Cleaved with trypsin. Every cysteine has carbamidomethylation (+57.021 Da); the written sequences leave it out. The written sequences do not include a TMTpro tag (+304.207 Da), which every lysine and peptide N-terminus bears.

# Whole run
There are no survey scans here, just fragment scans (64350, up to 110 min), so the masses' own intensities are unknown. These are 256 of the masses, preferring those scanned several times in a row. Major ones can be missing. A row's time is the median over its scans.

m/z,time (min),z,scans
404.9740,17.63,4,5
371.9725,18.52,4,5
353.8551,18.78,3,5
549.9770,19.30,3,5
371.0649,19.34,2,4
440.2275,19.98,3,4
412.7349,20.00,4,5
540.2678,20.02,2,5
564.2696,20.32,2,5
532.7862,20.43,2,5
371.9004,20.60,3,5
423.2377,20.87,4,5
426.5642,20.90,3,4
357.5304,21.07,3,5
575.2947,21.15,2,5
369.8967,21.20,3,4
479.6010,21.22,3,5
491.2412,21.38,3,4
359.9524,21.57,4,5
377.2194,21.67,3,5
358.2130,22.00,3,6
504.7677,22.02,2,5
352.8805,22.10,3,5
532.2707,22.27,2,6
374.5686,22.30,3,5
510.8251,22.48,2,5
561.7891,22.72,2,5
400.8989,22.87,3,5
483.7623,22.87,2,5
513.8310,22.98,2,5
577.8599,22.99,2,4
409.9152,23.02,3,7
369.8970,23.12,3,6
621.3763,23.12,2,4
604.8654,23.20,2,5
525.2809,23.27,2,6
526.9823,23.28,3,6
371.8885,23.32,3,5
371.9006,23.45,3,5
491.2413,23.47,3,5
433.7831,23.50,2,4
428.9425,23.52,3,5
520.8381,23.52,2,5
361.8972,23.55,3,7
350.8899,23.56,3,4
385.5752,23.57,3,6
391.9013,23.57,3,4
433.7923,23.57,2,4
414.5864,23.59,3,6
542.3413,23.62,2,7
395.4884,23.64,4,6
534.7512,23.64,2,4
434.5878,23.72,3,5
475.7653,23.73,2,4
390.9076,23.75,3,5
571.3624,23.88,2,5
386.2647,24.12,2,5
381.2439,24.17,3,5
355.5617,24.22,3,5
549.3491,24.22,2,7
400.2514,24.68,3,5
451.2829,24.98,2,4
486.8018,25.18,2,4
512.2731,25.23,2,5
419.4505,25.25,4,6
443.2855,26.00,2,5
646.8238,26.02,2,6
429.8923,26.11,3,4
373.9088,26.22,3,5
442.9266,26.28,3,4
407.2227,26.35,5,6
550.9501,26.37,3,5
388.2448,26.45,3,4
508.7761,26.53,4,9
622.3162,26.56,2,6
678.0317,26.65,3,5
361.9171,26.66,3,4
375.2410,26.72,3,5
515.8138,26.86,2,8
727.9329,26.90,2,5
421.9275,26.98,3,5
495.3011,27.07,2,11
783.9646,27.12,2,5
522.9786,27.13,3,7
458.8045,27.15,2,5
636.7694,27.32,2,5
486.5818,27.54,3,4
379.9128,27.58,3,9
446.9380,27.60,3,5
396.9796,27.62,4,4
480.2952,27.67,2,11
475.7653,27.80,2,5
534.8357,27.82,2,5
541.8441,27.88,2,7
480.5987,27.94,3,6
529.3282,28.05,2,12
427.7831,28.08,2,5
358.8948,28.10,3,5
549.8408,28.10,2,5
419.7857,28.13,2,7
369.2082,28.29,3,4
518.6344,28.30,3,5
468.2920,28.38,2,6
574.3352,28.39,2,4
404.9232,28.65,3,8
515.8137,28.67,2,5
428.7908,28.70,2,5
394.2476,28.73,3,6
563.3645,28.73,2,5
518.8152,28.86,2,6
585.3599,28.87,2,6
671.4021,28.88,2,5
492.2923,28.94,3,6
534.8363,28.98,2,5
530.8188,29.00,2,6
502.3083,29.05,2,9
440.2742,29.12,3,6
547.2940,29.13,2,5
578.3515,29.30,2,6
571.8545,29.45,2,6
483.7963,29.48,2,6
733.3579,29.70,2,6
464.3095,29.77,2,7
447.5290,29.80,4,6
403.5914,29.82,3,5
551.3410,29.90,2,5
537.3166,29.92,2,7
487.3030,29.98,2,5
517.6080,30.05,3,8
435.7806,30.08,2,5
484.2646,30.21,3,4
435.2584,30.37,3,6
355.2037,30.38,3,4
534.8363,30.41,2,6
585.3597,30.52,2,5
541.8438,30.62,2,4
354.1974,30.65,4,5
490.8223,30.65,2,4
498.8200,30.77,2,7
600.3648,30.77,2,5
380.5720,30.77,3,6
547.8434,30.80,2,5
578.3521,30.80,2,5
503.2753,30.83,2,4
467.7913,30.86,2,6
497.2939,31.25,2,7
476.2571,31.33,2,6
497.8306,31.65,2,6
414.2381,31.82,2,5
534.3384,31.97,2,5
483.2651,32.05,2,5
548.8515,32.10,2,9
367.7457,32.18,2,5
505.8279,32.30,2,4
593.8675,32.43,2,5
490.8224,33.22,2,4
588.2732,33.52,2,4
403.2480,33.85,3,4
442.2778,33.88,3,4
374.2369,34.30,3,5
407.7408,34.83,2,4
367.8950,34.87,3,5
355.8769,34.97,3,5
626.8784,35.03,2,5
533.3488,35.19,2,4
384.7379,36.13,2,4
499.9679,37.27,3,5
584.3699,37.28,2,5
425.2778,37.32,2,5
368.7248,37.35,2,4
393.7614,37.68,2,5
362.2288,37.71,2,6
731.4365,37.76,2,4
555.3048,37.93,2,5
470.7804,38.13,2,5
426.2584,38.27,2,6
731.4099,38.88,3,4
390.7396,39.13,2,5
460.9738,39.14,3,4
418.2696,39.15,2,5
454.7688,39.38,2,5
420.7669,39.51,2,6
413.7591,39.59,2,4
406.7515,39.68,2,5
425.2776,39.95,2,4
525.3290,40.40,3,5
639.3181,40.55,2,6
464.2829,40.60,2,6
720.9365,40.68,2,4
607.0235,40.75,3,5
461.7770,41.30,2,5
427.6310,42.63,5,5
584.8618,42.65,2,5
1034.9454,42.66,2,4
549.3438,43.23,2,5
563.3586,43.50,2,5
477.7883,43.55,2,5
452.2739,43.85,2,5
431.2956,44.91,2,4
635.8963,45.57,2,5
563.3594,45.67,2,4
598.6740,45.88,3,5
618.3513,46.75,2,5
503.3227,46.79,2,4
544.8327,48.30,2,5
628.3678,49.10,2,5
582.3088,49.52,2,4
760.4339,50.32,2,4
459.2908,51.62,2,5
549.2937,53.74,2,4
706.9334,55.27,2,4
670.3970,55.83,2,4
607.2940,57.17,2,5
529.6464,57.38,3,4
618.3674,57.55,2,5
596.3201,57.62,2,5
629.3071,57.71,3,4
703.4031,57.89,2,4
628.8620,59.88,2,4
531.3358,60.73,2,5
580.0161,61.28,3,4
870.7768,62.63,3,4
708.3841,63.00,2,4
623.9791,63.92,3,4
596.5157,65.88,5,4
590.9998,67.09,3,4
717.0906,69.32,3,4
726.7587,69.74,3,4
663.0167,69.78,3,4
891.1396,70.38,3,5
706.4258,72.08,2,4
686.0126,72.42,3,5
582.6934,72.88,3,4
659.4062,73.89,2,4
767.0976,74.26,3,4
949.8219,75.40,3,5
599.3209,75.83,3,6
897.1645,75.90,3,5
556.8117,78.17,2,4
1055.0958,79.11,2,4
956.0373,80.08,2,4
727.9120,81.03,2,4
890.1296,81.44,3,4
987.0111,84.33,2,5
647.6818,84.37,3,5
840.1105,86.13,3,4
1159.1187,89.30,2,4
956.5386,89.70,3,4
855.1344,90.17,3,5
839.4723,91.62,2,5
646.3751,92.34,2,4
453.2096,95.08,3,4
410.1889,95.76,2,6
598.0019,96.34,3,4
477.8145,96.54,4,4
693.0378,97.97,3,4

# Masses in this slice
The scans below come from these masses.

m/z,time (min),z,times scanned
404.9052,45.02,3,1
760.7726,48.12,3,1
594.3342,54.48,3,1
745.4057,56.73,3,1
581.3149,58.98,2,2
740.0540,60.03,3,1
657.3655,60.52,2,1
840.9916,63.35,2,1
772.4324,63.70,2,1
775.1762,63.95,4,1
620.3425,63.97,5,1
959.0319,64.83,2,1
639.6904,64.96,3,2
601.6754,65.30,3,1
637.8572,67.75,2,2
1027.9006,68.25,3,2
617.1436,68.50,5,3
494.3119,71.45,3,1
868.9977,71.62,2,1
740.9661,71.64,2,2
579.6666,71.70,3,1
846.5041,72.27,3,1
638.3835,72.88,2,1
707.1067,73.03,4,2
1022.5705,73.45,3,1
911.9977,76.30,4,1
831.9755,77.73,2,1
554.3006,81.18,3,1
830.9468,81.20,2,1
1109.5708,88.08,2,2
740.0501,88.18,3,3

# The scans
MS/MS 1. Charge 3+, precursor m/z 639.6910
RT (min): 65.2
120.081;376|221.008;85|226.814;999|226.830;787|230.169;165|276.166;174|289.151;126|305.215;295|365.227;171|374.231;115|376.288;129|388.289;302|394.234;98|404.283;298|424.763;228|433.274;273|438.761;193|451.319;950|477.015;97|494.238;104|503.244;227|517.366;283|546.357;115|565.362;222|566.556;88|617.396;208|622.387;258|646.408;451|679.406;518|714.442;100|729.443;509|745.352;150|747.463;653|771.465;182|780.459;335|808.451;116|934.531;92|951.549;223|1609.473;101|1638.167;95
Matched peaks: 451.319 (y1), 565.362 (y2), 622.387 (y3), 679.406 (y4), 808.451 (y5), 404.283 (b1), 517.366 (b2), 646.408 (b3), 747.463 (b4), 951.549 (b6), 729.443 (b4-H2O), 376.288 (a1), 120.081 (imm F), 305.215 (tag ion)
First choice: VIETFGASEGGNK (confident, 99%)

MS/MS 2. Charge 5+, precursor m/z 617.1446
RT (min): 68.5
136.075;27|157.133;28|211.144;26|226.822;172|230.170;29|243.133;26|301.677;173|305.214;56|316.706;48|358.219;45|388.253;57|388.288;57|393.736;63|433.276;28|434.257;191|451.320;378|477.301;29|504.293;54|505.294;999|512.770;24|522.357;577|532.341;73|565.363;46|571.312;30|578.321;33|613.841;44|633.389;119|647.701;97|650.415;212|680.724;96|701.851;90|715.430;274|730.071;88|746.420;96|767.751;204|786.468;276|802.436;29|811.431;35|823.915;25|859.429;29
Matched peaks: 451.320 (y1), 522.357 (y2), 650.415 (y3), 434.257 (b1), 505.294 (b2), 715.430 (b4), 786.468 (b5), 647.701 (b12(3+)), 680.724 (b13(3+)), 767.751 (b15(3+)), 811.431 (b16(3+)), 633.389 (y3-NH3), 477.301 (a2), 211.144 (int. PL), 243.133 (int. IE), 305.214 (tag ion)
First choice: EAPLAIELDHDKVM[Oxidation]NMQAK (probable, 85%); EAPLAIELDHDKVMNM[Oxidation]QAK (unlikely, 15%)
Same sequence; the site is what is uncertain.

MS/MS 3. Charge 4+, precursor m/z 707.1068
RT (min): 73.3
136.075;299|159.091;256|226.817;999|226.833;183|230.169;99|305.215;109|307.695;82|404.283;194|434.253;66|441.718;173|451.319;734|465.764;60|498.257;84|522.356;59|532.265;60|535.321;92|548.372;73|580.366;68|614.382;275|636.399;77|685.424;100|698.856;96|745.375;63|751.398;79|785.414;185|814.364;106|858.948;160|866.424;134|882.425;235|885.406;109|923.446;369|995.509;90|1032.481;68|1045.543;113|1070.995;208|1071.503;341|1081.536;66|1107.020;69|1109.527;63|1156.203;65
Matched peaks: 451.319 (y1), 614.382 (y2), 307.695 (y2(2+)), 685.424 (y3), 785.414 (y12(2+)), 858.948 (y13(2+)), 404.283 (b1), 535.321 (b2), 751.398 (b4), 866.424 (b5), 923.446 (b6), 1109.527 (b7), 1070.995 (b17(2+)), 1081.536 (a7), 136.075 (imm Y), 159.091 (imm W), 305.215 (tag ion), 1071.503 (b17(2+) iso1)
First choice: VMTDN[Deamidated]GWFAARPSGTEDAYK (confident, 99%)

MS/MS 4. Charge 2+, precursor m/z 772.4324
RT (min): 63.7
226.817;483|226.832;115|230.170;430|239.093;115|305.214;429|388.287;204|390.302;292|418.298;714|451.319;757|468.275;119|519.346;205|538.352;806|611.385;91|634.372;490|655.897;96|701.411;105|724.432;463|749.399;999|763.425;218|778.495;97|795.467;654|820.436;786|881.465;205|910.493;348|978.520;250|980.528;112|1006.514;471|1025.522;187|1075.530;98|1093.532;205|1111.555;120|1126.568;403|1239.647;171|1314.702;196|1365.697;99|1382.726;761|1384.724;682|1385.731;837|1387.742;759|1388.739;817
Matched peaks: 451.319 (y1), 538.352 (y2), 724.432 (y3), 795.467 (y4), 910.493 (y5), 1025.522 (y6), 1126.568 (y7), 418.298 (b1), 519.346 (b2), 634.372 (b3), 749.399 (b4), 820.436 (b5), 1006.514 (b6), 1075.530 (b7-H2O), 390.302 (a1), 978.520 (a6), 763.425 (precursor-H2O(2+)), 305.214 (tag ion)
First choice: LTDDAWSK (confident, 99%)

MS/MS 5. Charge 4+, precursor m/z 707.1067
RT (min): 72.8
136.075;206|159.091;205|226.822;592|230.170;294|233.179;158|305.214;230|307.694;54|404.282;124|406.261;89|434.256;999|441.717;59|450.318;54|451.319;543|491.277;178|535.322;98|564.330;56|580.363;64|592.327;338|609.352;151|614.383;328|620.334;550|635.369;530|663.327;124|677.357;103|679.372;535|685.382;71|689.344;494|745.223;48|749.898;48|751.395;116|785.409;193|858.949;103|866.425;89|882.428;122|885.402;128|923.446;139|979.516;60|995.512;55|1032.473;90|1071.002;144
The same precursor as scan 3 and at about the same time. Recurring here: that scan's b5, b6, b17(2+), y1, y2, y2(2+), y12(2+) and y13(2+).
Matched peaks: 451.319 (y1), 614.383 (y2), 307.694 (y2(2+)), 749.898 (y11(2+)), 785.409 (y12(2+)), 858.949 (y13(2+)), 404.282 (b1), 535.322 (b2), 751.395 (b4), 866.425 (b5), 923.446 (b6), 1071.002 (b17(2+)), 136.075 (imm Y), 159.091 (imm W), 305.214 (tag ion)
First choice: VMTDN[Deamidated]GWFAARPSGTEDAYK (confident, 99%)

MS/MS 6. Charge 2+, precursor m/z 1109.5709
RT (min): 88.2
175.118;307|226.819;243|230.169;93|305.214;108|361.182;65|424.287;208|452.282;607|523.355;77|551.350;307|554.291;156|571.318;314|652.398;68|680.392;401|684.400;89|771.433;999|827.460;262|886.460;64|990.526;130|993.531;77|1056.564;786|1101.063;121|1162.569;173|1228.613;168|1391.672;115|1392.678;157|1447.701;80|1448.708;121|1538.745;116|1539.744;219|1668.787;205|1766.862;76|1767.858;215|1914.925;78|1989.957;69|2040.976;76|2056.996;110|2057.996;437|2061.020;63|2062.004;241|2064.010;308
Matched peaks: 175.118 (y1), 361.182 (y3), 571.318 (y5), 684.400 (y6), 771.433 (y7), 886.460 (y8), 1056.564 (y10), 1228.613 (y12), 1391.672 (y13), 1538.745 (y14), 1766.862 (y16), 452.282 (b1), 551.350 (b2), 680.392 (b3), 827.460 (b4), 990.526 (b5), 1162.569 (b7), 1447.701 (b10), 554.291 (y5-NH3), 424.287 (a1), 523.355 (a2), 652.398 (a3), 1101.063 (precursor-NH3(2+)), 305.214 (tag ion), 1392.678 (y13 iso1), 1448.708 (b10 iso1)
First choice: FVEFYGDGLDSLPLADR (confident, 99%)

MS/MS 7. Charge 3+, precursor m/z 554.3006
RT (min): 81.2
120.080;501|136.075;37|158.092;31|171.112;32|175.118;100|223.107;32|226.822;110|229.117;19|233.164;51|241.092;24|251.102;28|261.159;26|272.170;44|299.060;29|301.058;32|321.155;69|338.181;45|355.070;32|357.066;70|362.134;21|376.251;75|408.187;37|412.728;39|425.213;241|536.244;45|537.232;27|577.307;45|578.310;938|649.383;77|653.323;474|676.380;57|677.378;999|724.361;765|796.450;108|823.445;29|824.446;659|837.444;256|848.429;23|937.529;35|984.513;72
Matched peaks: 175.118 (y1), 338.181 (y2), 425.213 (y3), 653.323 (y5), 724.361 (y6), 837.444 (y7), 984.513 (y8), 376.251 (b1), 578.310 (b3), 677.378 (b4), 824.446 (b5), 937.529 (b6), 158.092 (y1-NH3), 321.155 (y2-NH3), 408.187 (y3-NH3), 536.244 (y4-H2O), 537.232 (y4-NH3), 649.383 (a4), 796.450 (a5), 171.112 (int. AV), 223.107 (int. SY-CO), 229.117 (int. VE), 233.164 (int. FL-CO), 251.102 (int. SY), 261.159 (int. FL), 120.080 (imm F), 136.075 (imm Y)
First choice: ASDVFLAVESYR (confident, 99%)

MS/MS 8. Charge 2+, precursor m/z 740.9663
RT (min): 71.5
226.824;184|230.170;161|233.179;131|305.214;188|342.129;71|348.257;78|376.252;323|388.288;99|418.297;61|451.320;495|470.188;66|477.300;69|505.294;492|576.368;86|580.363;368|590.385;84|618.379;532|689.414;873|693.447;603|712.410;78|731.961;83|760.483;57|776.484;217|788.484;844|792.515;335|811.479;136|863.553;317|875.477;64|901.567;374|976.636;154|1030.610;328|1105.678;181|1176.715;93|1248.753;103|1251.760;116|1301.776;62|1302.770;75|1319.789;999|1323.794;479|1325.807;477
Matched peaks: 451.320 (y1), 580.363 (y2), 693.447 (y3), 792.515 (y4), 863.553 (y5), 976.636 (y6), 1105.678 (y7), 376.252 (b1), 505.294 (b2), 618.379 (b3), 689.414 (b4), 788.484 (b5), 901.567 (b6), 1030.610 (b7), 348.257 (a1), 477.300 (a2), 590.385 (a3), 731.961 (precursor-H2O(2+)), 305.214 (tag ion)
First choice: AELAVLEK (confident, 99%)

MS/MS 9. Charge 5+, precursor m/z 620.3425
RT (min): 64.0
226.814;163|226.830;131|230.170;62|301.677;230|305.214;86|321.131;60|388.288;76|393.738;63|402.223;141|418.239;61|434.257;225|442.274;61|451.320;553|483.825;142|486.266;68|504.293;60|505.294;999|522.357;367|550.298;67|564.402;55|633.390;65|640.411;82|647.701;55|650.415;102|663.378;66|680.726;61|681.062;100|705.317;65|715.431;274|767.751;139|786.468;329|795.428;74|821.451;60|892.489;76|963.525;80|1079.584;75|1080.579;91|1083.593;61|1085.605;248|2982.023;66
Relative to scan 2, the neutral mass is about 15.99 Da heavier. Shared peaks include scan 2's b4, b5, b12(3+), b13(3+), b15(3+), y1, y2 and y3.
Matched peaks: 451.320 (y1), 522.357 (y2), 650.415 (y3), 434.257 (b1), 505.294 (b2), 715.431 (b4), 786.468 (b5), 647.701 (b12(3+)), 680.726 (b13(3+)), 767.751 (b15(3+)), 633.390 (y3-NH3), 305.214 (tag ion), 681.062 (b13(3+) iso1)
First choice: EAPLAIELDHDKVM[Oxidation]NM[Oxidation]QAK (confident, 99%)

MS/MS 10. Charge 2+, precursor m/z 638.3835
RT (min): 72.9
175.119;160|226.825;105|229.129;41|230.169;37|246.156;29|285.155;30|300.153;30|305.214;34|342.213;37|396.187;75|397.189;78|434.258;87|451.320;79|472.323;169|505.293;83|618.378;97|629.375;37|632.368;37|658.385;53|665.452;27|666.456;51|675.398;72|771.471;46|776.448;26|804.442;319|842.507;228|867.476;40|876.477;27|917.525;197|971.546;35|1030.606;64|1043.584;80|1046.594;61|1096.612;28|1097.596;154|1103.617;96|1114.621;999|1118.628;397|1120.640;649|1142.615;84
Matched peaks: 175.119 (y1), 246.156 (y2), 472.323 (y4), 658.385 (y6), 771.471 (y7), 842.507 (y8), 434.258 (b1), 505.293 (b2), 618.378 (b3), 675.398 (b4), 804.442 (b5), 917.525 (b6), 1030.606 (b7), 229.129 (y2-NH3), 342.213 (y3-NH3), 776.448 (a5), 629.375 (precursor-H2O(2+)), 300.153 (int. LGE), 305.214 (tag ion)
First choice: EALGELLAR (confident, 99%)

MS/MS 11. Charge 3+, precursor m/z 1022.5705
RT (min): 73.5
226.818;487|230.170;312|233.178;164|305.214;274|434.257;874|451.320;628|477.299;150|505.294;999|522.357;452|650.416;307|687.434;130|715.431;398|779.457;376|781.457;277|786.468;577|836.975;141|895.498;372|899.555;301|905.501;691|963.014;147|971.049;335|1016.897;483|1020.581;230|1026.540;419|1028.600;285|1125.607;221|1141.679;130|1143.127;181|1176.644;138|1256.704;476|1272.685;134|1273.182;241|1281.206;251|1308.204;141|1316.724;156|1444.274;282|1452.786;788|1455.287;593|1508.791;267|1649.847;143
Compared with scan 2, the neutral mass is about 16.00 Da lighter. The peaks in common include scan 2's b1, b2, b4, b5, y1, y2 and y3.
Matched peaks: 451.320 (y1), 522.357 (y2), 650.416 (y3), 781.457 (y4), 895.498 (y5), 1026.540 (y6), 1125.607 (y7), 779.457 (y8(2+)), 836.975 (y9(2+)), 905.501 (y10(2+)), 963.014 (y11(2+)), 1281.206 (y17(2+)), 1316.724 (y18(2+)), 434.257 (b1), 505.294 (b2), 715.431 (b4), 786.468 (b5), 899.555 (b6), 1028.600 (b7), 1141.679 (b8), 1256.704 (b9), 1508.791 (b11), 971.049 (b12(2+)), 1020.581 (b13(2+)), 1143.127 (b15(2+)), 1272.685 (b17(2+)), 1308.204 (b18(2+)), 477.299 (a2), 687.434 (a4), 1016.897 (precursor-NH3(3+)), 305.214 (tag ion), 1273.182 (b17(2+) iso1)
First choice: EAPLAIELDHDKVMNMQAK (confident, 99%)

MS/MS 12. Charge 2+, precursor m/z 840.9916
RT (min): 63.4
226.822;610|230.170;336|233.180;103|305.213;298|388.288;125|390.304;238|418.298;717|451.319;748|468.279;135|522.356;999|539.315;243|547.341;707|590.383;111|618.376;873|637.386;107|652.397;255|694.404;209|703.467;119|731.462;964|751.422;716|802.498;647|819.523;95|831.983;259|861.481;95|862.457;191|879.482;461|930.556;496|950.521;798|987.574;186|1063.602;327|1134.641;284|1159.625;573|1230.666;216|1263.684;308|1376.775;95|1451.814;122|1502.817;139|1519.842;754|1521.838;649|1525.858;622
Matched peaks: 451.319 (y1), 522.356 (y2), 637.386 (y3), 694.404 (y4), 751.422 (y5), 879.482 (y6), 950.521 (y7), 1063.602 (y8), 1134.641 (y9), 1263.684 (y10), 418.298 (b1), 547.341 (b2), 618.376 (b3), 731.462 (b4), 802.498 (b5), 930.556 (b6), 987.574 (b7), 1159.625 (b9), 1230.666 (b10), 861.481 (y6-H2O), 862.457 (y6-NH3), 390.304 (a1), 590.383 (a3), 703.467 (a4), 831.983 (precursor-H2O(2+)), 305.213 (tag ion)
First choice: LEALAQGGDAK (confident, 99%)

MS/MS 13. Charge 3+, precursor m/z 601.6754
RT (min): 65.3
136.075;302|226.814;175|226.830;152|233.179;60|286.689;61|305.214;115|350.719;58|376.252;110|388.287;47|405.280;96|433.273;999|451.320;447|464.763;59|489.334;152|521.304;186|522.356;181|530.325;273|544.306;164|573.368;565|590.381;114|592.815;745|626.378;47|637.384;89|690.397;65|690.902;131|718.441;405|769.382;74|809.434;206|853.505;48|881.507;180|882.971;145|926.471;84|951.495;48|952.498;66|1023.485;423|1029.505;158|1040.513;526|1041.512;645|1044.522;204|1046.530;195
Matched peaks: 451.320 (y1), 522.356 (y2), 637.384 (y3), 809.434 (y5), 376.252 (b1), 489.334 (b2), 590.381 (b3), 718.441 (b4), 881.507 (b5), 853.505 (a5), 136.075 (imm Y), 305.214 (tag ion)
First choice: AITQYIGDN[Deamidated]AK (confident, 99%)

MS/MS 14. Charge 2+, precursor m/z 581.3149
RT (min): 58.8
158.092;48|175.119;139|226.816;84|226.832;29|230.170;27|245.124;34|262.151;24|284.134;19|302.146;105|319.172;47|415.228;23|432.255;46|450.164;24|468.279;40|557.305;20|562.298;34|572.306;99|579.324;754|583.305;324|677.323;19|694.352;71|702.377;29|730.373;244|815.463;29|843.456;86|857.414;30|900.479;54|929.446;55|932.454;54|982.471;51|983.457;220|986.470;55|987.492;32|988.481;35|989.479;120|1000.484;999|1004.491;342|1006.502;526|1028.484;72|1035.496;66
Matched peaks: 175.119 (y1), 262.151 (y2), 319.172 (y3), 432.255 (y4), 579.324 (y5), 694.352 (y6), 468.279 (b1), 583.305 (b2), 730.373 (b3), 843.456 (b4), 900.479 (b5), 158.092 (y1-NH3), 245.124 (y2-NH3), 302.146 (y3-NH3), 415.228 (y4-NH3), 562.298 (y5-NH3), 677.323 (y6-NH3), 702.377 (a3), 815.463 (a4), 572.306 (precursor-H2O(2+))
First choice: YDFIGSR (confident, 99%)

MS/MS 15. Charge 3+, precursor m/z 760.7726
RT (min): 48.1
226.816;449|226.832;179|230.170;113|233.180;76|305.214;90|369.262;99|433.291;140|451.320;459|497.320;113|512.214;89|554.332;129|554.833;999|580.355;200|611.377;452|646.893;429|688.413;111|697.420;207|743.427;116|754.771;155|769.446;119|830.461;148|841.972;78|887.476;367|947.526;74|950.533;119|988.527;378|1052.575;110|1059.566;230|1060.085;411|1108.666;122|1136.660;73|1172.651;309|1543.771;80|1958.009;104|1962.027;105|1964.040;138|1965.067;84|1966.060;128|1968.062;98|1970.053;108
Matched peaks: 451.320 (y1), 743.427 (y3), 830.461 (y4), 887.476 (y5), 988.527 (y6), 1059.566 (y7), 1172.651 (y8), 369.262 (b1(2+)), 433.291 (b2(2+)), 497.320 (b3(2+)), 1108.666 (b4), 554.833 (b4(2+)), 611.377 (b5(2+)), 646.893 (b6(2+)), 697.420 (b7(2+)), 769.446 (b9(2+)), 688.413 (b7-H2O(2+)), 841.972 (b10-H2O(2+)), 754.771 (precursor-H2O(3+)), 305.214 (tag ion)
First choice: KQQDLATGSYEK (confident, 99%)

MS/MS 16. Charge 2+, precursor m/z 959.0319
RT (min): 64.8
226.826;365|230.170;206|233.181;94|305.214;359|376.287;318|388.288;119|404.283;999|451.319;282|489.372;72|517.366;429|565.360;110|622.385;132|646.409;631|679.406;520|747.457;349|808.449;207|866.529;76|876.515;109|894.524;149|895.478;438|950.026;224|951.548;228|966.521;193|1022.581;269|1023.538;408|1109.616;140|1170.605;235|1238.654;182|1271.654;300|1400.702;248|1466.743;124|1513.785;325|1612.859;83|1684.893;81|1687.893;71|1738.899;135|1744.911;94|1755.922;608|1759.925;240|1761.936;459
Same neutral mass as scan 1, at another charge and at about the same time. The peaks in common include that scan's b3, b4, b6, y1, y2, y3, y4 and y5.
Matched peaks: 451.319 (y1), 565.360 (y2), 622.385 (y3), 679.406 (y4), 808.449 (y5), 895.478 (y6), 966.521 (y7), 1023.538 (y8), 1170.605 (y9), 1271.654 (y10), 1400.702 (y11), 1513.785 (y12), 404.283 (b1), 517.366 (b2), 646.409 (b3), 747.457 (b4), 894.524 (b5), 951.548 (b6), 1022.581 (b7), 1109.616 (b8), 1238.654 (b9), 1466.743 (b12), 876.515 (b5-H2O), 376.287 (a1), 489.372 (a2), 866.529 (a5), 950.026 (precursor-H2O(2+)), 305.214 (tag ion)
First choice: VIETFGASEGGNK (confident, 99%)

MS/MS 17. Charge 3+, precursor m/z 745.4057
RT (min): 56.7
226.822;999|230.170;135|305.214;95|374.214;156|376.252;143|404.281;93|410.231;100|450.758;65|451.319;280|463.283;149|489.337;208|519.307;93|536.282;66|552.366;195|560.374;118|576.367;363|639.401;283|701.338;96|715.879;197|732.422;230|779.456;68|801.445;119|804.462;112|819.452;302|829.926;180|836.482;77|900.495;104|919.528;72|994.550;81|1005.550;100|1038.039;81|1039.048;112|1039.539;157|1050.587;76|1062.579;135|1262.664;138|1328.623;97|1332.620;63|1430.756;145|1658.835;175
Matched peaks: 374.214 (y3), 1050.587 (y6), 1262.664 (y8), 1430.756 (y10), 715.879 (y10(2+)), 1658.835 (y12), 829.926 (y12(2+)), 376.252 (b1), 463.283 (b2), 576.367 (b3), 804.462 (b5), 305.214 (tag ion)
First choice: ASIPMPAPDKEDAQR (probable, 90%)

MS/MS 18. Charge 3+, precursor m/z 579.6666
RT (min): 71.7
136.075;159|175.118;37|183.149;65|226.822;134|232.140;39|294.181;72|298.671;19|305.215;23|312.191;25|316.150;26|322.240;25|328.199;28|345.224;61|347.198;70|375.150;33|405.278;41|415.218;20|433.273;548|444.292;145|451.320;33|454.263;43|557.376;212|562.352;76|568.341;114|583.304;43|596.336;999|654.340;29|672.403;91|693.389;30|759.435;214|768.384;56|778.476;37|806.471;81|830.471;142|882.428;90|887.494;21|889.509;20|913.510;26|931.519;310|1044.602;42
Matched peaks: 175.118 (y1), 232.140 (y2), 345.224 (y3), 444.292 (y4), 557.376 (y5), 672.403 (y6), 759.435 (y7), 830.471 (y8), 931.519 (y9), 1044.602 (y10), 433.273 (b1), 596.336 (b2), 693.389 (b3), 806.471 (b4), 328.199 (y3-NH3), 913.510 (y9-H2O), 889.509 (b5-H2O), 405.278 (a1), 568.341 (a2), 778.476 (a4), 294.181 (int. PIT-H2O), 312.191 (int. PIT), 316.150 (int. SDI), 375.150 (int. TASD), 415.218 (int. SDIV), 136.075 (imm Y), 305.215 (tag ion)
First choice: QYPITASDIVIGR (confident, 99%)

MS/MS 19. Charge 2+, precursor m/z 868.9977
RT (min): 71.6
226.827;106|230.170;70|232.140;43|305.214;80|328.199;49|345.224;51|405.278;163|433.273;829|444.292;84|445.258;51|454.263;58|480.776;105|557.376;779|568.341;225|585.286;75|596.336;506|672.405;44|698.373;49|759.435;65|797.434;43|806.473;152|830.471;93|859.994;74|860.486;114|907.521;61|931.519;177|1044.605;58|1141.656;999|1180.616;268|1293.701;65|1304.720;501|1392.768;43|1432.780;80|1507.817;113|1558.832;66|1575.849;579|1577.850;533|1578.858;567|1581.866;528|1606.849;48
The same neutral mass as scan 18, in a different charge state and at about the same time. The peaks in common include scan 18's y3, y4, y5, y6, y7, y8, y9 and y10.
Matched peaks: 232.140 (y2), 345.224 (y3), 444.292 (y4), 557.376 (y5), 672.405 (y6), 759.435 (y7), 830.471 (y8), 931.519 (y9), 1044.605 (y10), 1141.656 (y11), 1304.720 (y12), 433.273 (b1), 596.336 (b2), 806.473 (b4), 907.521 (b5), 1180.616 (b8), 1293.701 (b9), 1392.768 (b10), 328.199 (y3-NH3), 405.278 (a1), 568.341 (a2), 859.994 (precursor-H2O(2+)), 860.486 (precursor-NH3(2+)), 585.286 (int. PITASD), 305.214 (tag ion)
First choice: QYPITASDIVIGR (confident, 99%)

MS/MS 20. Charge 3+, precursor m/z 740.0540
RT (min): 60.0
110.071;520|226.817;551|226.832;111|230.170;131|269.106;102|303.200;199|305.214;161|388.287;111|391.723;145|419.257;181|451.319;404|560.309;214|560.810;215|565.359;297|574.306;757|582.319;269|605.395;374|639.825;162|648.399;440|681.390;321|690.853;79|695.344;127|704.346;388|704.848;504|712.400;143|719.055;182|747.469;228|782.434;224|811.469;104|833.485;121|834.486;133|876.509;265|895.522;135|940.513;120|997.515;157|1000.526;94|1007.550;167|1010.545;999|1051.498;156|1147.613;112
Matched peaks: 451.319 (y1), 565.359 (y2), 712.400 (y3), 811.469 (y4), 940.513 (y5), 419.257 (b1), 582.319 (b2), 681.390 (b3), 782.434 (b4), 895.522 (b5), 1010.545 (b6), 1147.613 (b7), 574.306 (b7(2+)), 639.825 (b8(2+)), 704.346 (b9(2+)), 648.399 (y3-CH4SO), 747.469 (y4-CH4SO), 876.509 (y5-CH4SO), 1007.550 (y6-CH4SO), 695.344 (b9-H2O(2+)), 269.106 (int. HM), 110.071 (imm H), 305.214 (tag ion), 704.848 (b9(2+) iso1)
First choice: NYVTLDHMEVM[Oxidation]NK (confident, 99%)

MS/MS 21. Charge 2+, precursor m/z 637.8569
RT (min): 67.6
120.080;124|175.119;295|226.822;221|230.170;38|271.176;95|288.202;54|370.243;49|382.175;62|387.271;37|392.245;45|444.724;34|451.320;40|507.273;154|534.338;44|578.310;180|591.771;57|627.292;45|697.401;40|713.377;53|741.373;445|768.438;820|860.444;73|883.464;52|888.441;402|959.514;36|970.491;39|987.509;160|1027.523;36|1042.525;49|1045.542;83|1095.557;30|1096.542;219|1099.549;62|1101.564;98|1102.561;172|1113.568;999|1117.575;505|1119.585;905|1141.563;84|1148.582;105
Matched peaks: 175.119 (y1), 288.202 (y2), 387.271 (y3), 534.338 (y4), 697.401 (y5), 768.438 (y6), 883.464 (y7), 392.245 (b1), 507.273 (b2), 578.310 (b3), 741.373 (b4), 888.441 (b5), 987.509 (b6), 271.176 (y2-NH3), 370.243 (y3-NH3), 713.377 (a4), 860.444 (a5), 959.514 (a6), 382.175 (int. AYF), 120.080 (imm F)
First choice: SDAYFVLR (confident, 99%)

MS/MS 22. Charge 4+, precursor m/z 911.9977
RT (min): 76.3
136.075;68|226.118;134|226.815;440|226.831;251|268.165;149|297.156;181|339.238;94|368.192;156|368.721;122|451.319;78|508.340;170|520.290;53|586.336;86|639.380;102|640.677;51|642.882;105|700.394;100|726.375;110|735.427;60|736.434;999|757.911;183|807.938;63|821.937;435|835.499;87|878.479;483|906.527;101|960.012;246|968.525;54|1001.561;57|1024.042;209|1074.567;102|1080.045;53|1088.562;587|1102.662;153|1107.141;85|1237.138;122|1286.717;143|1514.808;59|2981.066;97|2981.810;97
Matched peaks: 451.319 (y1), 508.340 (y2), 639.380 (y3), 736.434 (y4), 368.721 (y4(2+)), 835.499 (y5), 1102.662 (y8), 735.427 (y12(2+)), 1001.561 (b7), 586.336 (b9(2+)), 642.882 (b10(2+)), 700.394 (b11(2+)), 1514.808 (b12), 757.911 (b12(2+)), 821.937 (b13(2+)), 878.479 (b14(2+)), 960.012 (b15(2+)), 1024.042 (b16(2+)), 1088.562 (b17(2+)), 1080.045 (b17-NH3(2+)), 226.118 (int. PQ), 268.165 (int. APV), 297.156 (int. PQA), 368.192 (int. PQAA), 136.075 (imm Y)
First choice: LARPGSDVALDDQLYQEPQAAPVAVPMGK (confident, 99%)

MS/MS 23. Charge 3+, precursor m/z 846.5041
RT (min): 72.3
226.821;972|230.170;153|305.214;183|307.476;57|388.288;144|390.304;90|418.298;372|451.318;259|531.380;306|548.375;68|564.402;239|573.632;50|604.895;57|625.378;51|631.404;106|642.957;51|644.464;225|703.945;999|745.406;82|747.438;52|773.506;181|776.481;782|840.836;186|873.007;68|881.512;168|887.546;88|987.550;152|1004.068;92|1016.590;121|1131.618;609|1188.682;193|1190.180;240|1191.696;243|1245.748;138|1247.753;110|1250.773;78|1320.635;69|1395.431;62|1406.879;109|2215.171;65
Matched peaks: 451.318 (y1), 564.402 (y2), 776.481 (y4), 604.895 (y5(2+)), 1406.879 (y7), 703.945 (y7(2+)), 1004.068 (y12(2+)), 418.298 (b1), 531.380 (b2), 644.464 (b3), 773.506 (b4), 887.546 (b5), 1016.590 (b6), 1131.618 (b7), 881.512 (b10(2+)), 987.550 (b12(2+)), 873.007 (b10-NH3(2+)), 390.304 (a1), 631.404 (int. PTK), 305.214 (tag ion)
First choice: LILENEDPTKPDLK (confident, 99%)

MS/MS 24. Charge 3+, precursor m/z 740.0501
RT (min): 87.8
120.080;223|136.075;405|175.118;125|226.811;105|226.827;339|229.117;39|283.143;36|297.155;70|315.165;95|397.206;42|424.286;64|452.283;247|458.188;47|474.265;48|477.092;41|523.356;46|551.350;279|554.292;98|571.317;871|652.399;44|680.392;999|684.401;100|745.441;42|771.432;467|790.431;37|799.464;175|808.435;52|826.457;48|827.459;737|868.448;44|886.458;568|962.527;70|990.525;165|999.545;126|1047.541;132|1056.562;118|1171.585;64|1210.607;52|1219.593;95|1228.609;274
The same neutral mass as scan 6, at another charge and at about the same time. The peaks in common include that scan's b5, y1, y5, y6, y7, y8, y10 and y12.
Matched peaks: 175.118 (y1), 474.265 (y4), 571.317 (y5), 684.401 (y6), 771.432 (y7), 886.458 (y8), 999.545 (y9), 1056.562 (y10), 1171.585 (y11), 1228.609 (y12), 452.283 (b1), 551.350 (b2), 680.392 (b3), 827.459 (b4), 990.525 (b5), 1047.541 (b6), 1219.593 (b8), 554.292 (y5-NH3), 868.448 (y8-H2O), 1210.607 (y12-H2O), 424.286 (a1), 523.356 (a2), 652.399 (a3), 799.464 (a4), 962.527 (a5), 229.117 (int. VE), 397.206 (int. PLAD), 120.080 (imm F), 136.075 (imm Y)
First choice: FVEFYGDGLDSLPLADR (confident, 99%)

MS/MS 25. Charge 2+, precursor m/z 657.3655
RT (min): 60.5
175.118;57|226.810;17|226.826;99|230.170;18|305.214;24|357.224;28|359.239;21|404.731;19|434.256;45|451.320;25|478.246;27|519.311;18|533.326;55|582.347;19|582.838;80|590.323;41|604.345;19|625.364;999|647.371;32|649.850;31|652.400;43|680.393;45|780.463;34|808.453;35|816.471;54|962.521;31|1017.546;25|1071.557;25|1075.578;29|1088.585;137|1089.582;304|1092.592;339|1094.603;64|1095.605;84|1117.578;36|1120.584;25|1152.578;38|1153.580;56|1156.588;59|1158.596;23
Matched peaks: 175.118 (y1), 359.239 (y3), 434.256 (b1), 533.326 (b2), 680.393 (b3), 808.453 (b4), 816.471 (y7-CH4SO), 962.521 (b6-CH4SO), 652.400 (a3), 625.364 (precursor-CH4SO(2+)), 305.214 (tag ion)
First choice: EVFQM[Oxidation]ALR (probable, 90%)

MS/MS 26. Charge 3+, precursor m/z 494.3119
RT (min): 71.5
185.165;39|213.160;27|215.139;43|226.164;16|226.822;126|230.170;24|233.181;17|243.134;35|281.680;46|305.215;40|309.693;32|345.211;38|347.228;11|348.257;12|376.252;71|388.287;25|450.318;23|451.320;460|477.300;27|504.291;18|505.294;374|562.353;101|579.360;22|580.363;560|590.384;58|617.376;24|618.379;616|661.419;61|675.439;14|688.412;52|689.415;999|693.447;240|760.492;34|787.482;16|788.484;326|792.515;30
The same neutral mass as scan 8, at another charge and at about the same time. Shared peaks include that scan's b2, b3, b4, b5, y1, y2, y3 and y4.
Matched peaks: 451.320 (y1), 226.164 (y1(2+)), 580.363 (y2), 693.447 (y3), 347.228 (y3(2+)), 792.515 (y4), 376.252 (b1), 505.294 (b2), 618.379 (b3), 689.415 (b4), 788.484 (b5), 562.353 (y2-H2O), 281.680 (y2-H2O(2+)), 675.439 (y3-H2O), 348.257 (a1), 477.300 (a2), 590.384 (a3), 661.419 (a4), 760.492 (a5), 185.165 (int. VL-CO), 213.160 (int. VL), 215.139 (int. EL-CO), 243.134 (int. EL), 305.215 (tag ion)
First choice: AELAVLEK (confident, 99%)

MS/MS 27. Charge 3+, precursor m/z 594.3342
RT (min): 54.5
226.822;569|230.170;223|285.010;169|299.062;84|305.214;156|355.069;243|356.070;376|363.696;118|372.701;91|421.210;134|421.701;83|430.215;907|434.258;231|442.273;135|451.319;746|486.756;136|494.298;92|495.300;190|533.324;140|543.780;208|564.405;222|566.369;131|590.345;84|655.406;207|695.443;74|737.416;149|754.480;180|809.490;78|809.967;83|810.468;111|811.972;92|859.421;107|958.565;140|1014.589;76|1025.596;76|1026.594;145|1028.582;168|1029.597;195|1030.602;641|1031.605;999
Matched peaks: 451.319 (y1), 564.405 (y2), 695.443 (y3), 809.490 (y4), 442.273 (b1), 372.701 (b4(2+)), 859.421 (b5), 430.215 (b5(2+)), 486.756 (b6(2+)), 543.780 (b7(2+)), 363.696 (b4-H2O(2+)), 421.210 (b5-H2O(2+)), 421.701 (b5-NH3(2+)), 305.214 (tag ion)
First choice: HTSNDLNMLK (confident, 99%)

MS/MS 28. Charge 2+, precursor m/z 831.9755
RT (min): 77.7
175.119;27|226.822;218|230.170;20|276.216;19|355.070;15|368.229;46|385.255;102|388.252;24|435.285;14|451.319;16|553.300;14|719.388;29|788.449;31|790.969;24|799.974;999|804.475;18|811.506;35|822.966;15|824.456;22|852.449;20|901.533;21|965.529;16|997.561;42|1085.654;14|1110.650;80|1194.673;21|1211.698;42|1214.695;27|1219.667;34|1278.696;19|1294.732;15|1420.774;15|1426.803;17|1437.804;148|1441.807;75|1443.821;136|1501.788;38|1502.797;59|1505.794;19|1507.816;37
Matched peaks: 175.119 (y1), 385.255 (y3), 811.506 (y7), 997.561 (y9), 1110.650 (y10), 1211.698 (y11), 553.300 (b2), 852.449 (b5), 965.529 (b6), 1278.696 (b9), 368.229 (y3-NH3), 1194.673 (y11-NH3), 788.449 (b5-CH4SO), 901.533 (b6-CH4SO), 1085.654 (b8-CH4SO), 1214.695 (b9-CH4SO), 799.974 (precursor-CH4SO(2+)), 822.966 (precursor-H2O(2+))
First choice: M[Oxidation]TIGEIIAEPLR (confident, 99%)

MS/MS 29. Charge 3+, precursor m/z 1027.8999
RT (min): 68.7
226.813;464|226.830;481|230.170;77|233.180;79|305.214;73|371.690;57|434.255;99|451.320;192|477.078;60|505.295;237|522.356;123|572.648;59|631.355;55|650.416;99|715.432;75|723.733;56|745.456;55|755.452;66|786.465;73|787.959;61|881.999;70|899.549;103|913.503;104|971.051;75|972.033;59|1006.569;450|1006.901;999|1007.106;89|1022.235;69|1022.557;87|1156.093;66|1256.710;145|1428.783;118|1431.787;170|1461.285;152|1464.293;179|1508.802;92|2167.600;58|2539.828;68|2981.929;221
The same neutral mass as scan 2, in a different charge state and at about the same time. The peaks in common include scan 2's b1, b2, b4, b5, y1, y2 and y3.
Matched peaks: 451.320 (y1), 522.356 (y2), 650.416 (y3), 913.503 (y10(2+)), 434.255 (b1), 505.295 (b2), 715.432 (b4), 786.465 (b5), 899.549 (b6), 1256.710 (b9), 1508.802 (b11), 971.051 (b12(2+)), 1006.569 (precursor-CH4SO(3+)), 1022.235 (precursor-NH3(3+)), 305.214 (tag ion), 1006.901 (precursor-CH4SO(3+) iso1)
First choice: EAPLAIELDHDKVM[Oxidation]NMQAK (possible, 50%); EAPLAIELDHDKVMNM[Oxidation]QAK (possible, 45%)
Same sequence; the site is what is uncertain.

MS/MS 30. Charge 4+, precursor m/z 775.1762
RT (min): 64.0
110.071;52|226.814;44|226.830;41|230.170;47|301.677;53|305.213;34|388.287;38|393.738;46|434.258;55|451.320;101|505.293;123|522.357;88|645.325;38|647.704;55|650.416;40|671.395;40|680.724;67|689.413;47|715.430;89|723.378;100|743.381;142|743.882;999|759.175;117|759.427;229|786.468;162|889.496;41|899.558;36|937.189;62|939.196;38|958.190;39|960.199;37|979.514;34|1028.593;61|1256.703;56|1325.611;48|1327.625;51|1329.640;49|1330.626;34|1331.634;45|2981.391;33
The same neutral mass as scan 9, at another charge and at about the same time. Shared peaks include scan 9's b2, b4, b5, b12(3+), b13(3+), y1, y2 and y3.
Matched peaks: 451.320 (y1), 522.357 (y2), 650.416 (y3), 434.258 (b1), 505.293 (b2), 715.430 (b4), 786.468 (b5), 899.558 (b6), 1028.593 (b7), 1256.703 (b9), 647.704 (b12(3+)), 680.724 (b13(3+)), 759.175 (precursor-CH4SO(4+)), 110.071 (imm H), 305.213 (tag ion), 759.427 (precursor-CH4SO(4+) iso1)
First choice: EAPLAIELDHDKVM[Oxidation]NM[Oxidation]QAK (confident, 99%)

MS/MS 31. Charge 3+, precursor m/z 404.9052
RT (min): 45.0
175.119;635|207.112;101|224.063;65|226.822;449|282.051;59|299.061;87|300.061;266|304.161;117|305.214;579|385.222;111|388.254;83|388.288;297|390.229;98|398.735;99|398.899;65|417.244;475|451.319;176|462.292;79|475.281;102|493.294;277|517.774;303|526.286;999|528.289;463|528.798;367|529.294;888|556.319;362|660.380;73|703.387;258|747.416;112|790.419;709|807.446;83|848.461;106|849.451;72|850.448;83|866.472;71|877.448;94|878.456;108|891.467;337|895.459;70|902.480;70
Matched peaks: 175.119 (y1), 304.161 (y2), 417.244 (y3), 807.446 (y6), 493.294 (b2), 398.735 (b4(2+)), 556.319 (y4-NH3), 703.387 (y5-NH3), 790.419 (y6-NH3), 475.281 (b2-H2O), 398.899 (precursor-H2O(3+)), 305.214 (tag ion)
First choice: TSFRLER (probable, 90%)

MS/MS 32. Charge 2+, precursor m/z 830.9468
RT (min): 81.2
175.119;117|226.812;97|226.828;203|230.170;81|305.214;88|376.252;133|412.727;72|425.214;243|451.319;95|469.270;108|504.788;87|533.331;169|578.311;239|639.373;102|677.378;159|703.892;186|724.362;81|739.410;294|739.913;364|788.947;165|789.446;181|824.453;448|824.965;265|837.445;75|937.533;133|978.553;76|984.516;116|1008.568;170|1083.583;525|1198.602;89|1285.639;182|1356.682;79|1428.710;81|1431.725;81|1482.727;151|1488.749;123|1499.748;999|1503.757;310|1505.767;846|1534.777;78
The same neutral mass as scan 7, at another charge and at about the same time. Recurring here: scan 7's b4, b5, b6, y1, y3, y6, y7 and y8.
Matched peaks: 175.119 (y1), 425.214 (y3), 724.362 (y6), 837.445 (y7), 984.516 (y8), 1083.583 (y9), 1198.602 (y10), 1285.639 (y11), 376.252 (b1), 578.311 (b3), 677.378 (b4), 824.453 (b5), 937.533 (b6), 1008.568 (b7), 305.214 (tag ion)
First choice: ASDVFLAVESYR (confident, 99%)

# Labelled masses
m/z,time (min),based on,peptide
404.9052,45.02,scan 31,TSFRLER
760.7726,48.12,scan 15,KQQDLATGSYEK
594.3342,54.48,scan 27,HTSNDLNMLK
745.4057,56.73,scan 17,ASIPMPAPDKEDAQR
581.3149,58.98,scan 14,YDFIGSR
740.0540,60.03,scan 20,NYVTLDHMEVM[Oxidation]NK
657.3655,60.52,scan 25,EVFQM[Oxidation]ALR
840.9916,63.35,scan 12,LEALAQGGDAK
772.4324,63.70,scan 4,LTDDAWSK
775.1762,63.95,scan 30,EAPLAIELDHDKVM[Oxidation]NM[Oxidation]QAK
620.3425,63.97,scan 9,EAPLAIELDHDKVM[Oxidation]NM[Oxidation]QAK
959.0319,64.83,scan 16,VIETFGASEGGNK
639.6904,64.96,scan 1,VIETFGASEGGNK
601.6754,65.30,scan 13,AITQYIGDN[Deamidated]AK
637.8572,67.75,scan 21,SDAYFVLR
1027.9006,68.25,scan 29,EAPLAIELDHDKVM[Oxidation]NMQAK (site uncertain)
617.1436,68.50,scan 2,EAPLAIELDHDKVM[Oxidation]NMQAK (site uncertain)
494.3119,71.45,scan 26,AELAVLEK
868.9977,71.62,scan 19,QYPITASDIVIGR
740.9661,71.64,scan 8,AELAVLEK
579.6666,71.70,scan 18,QYPITASDIVIGR
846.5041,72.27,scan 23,LILENEDPTKPDLK
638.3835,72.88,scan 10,EALGELLAR
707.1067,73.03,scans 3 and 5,VMTDN[Deamidated]GWFAARPSGTEDAYK
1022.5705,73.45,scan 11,EAPLAIELDHDKVMNMQAK
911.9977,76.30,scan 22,LARPGSDVALDDQLYQEPQAAPVAVPMGK
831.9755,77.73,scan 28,M[Oxidation]TIGEIIAEPLR
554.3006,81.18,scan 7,ASDVFLAVESYR
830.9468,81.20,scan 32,ASDVFLAVESYR
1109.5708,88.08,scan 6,FVEFYGDGLDSLPLADR
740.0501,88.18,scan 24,FVEFYGDGLDSLPLADR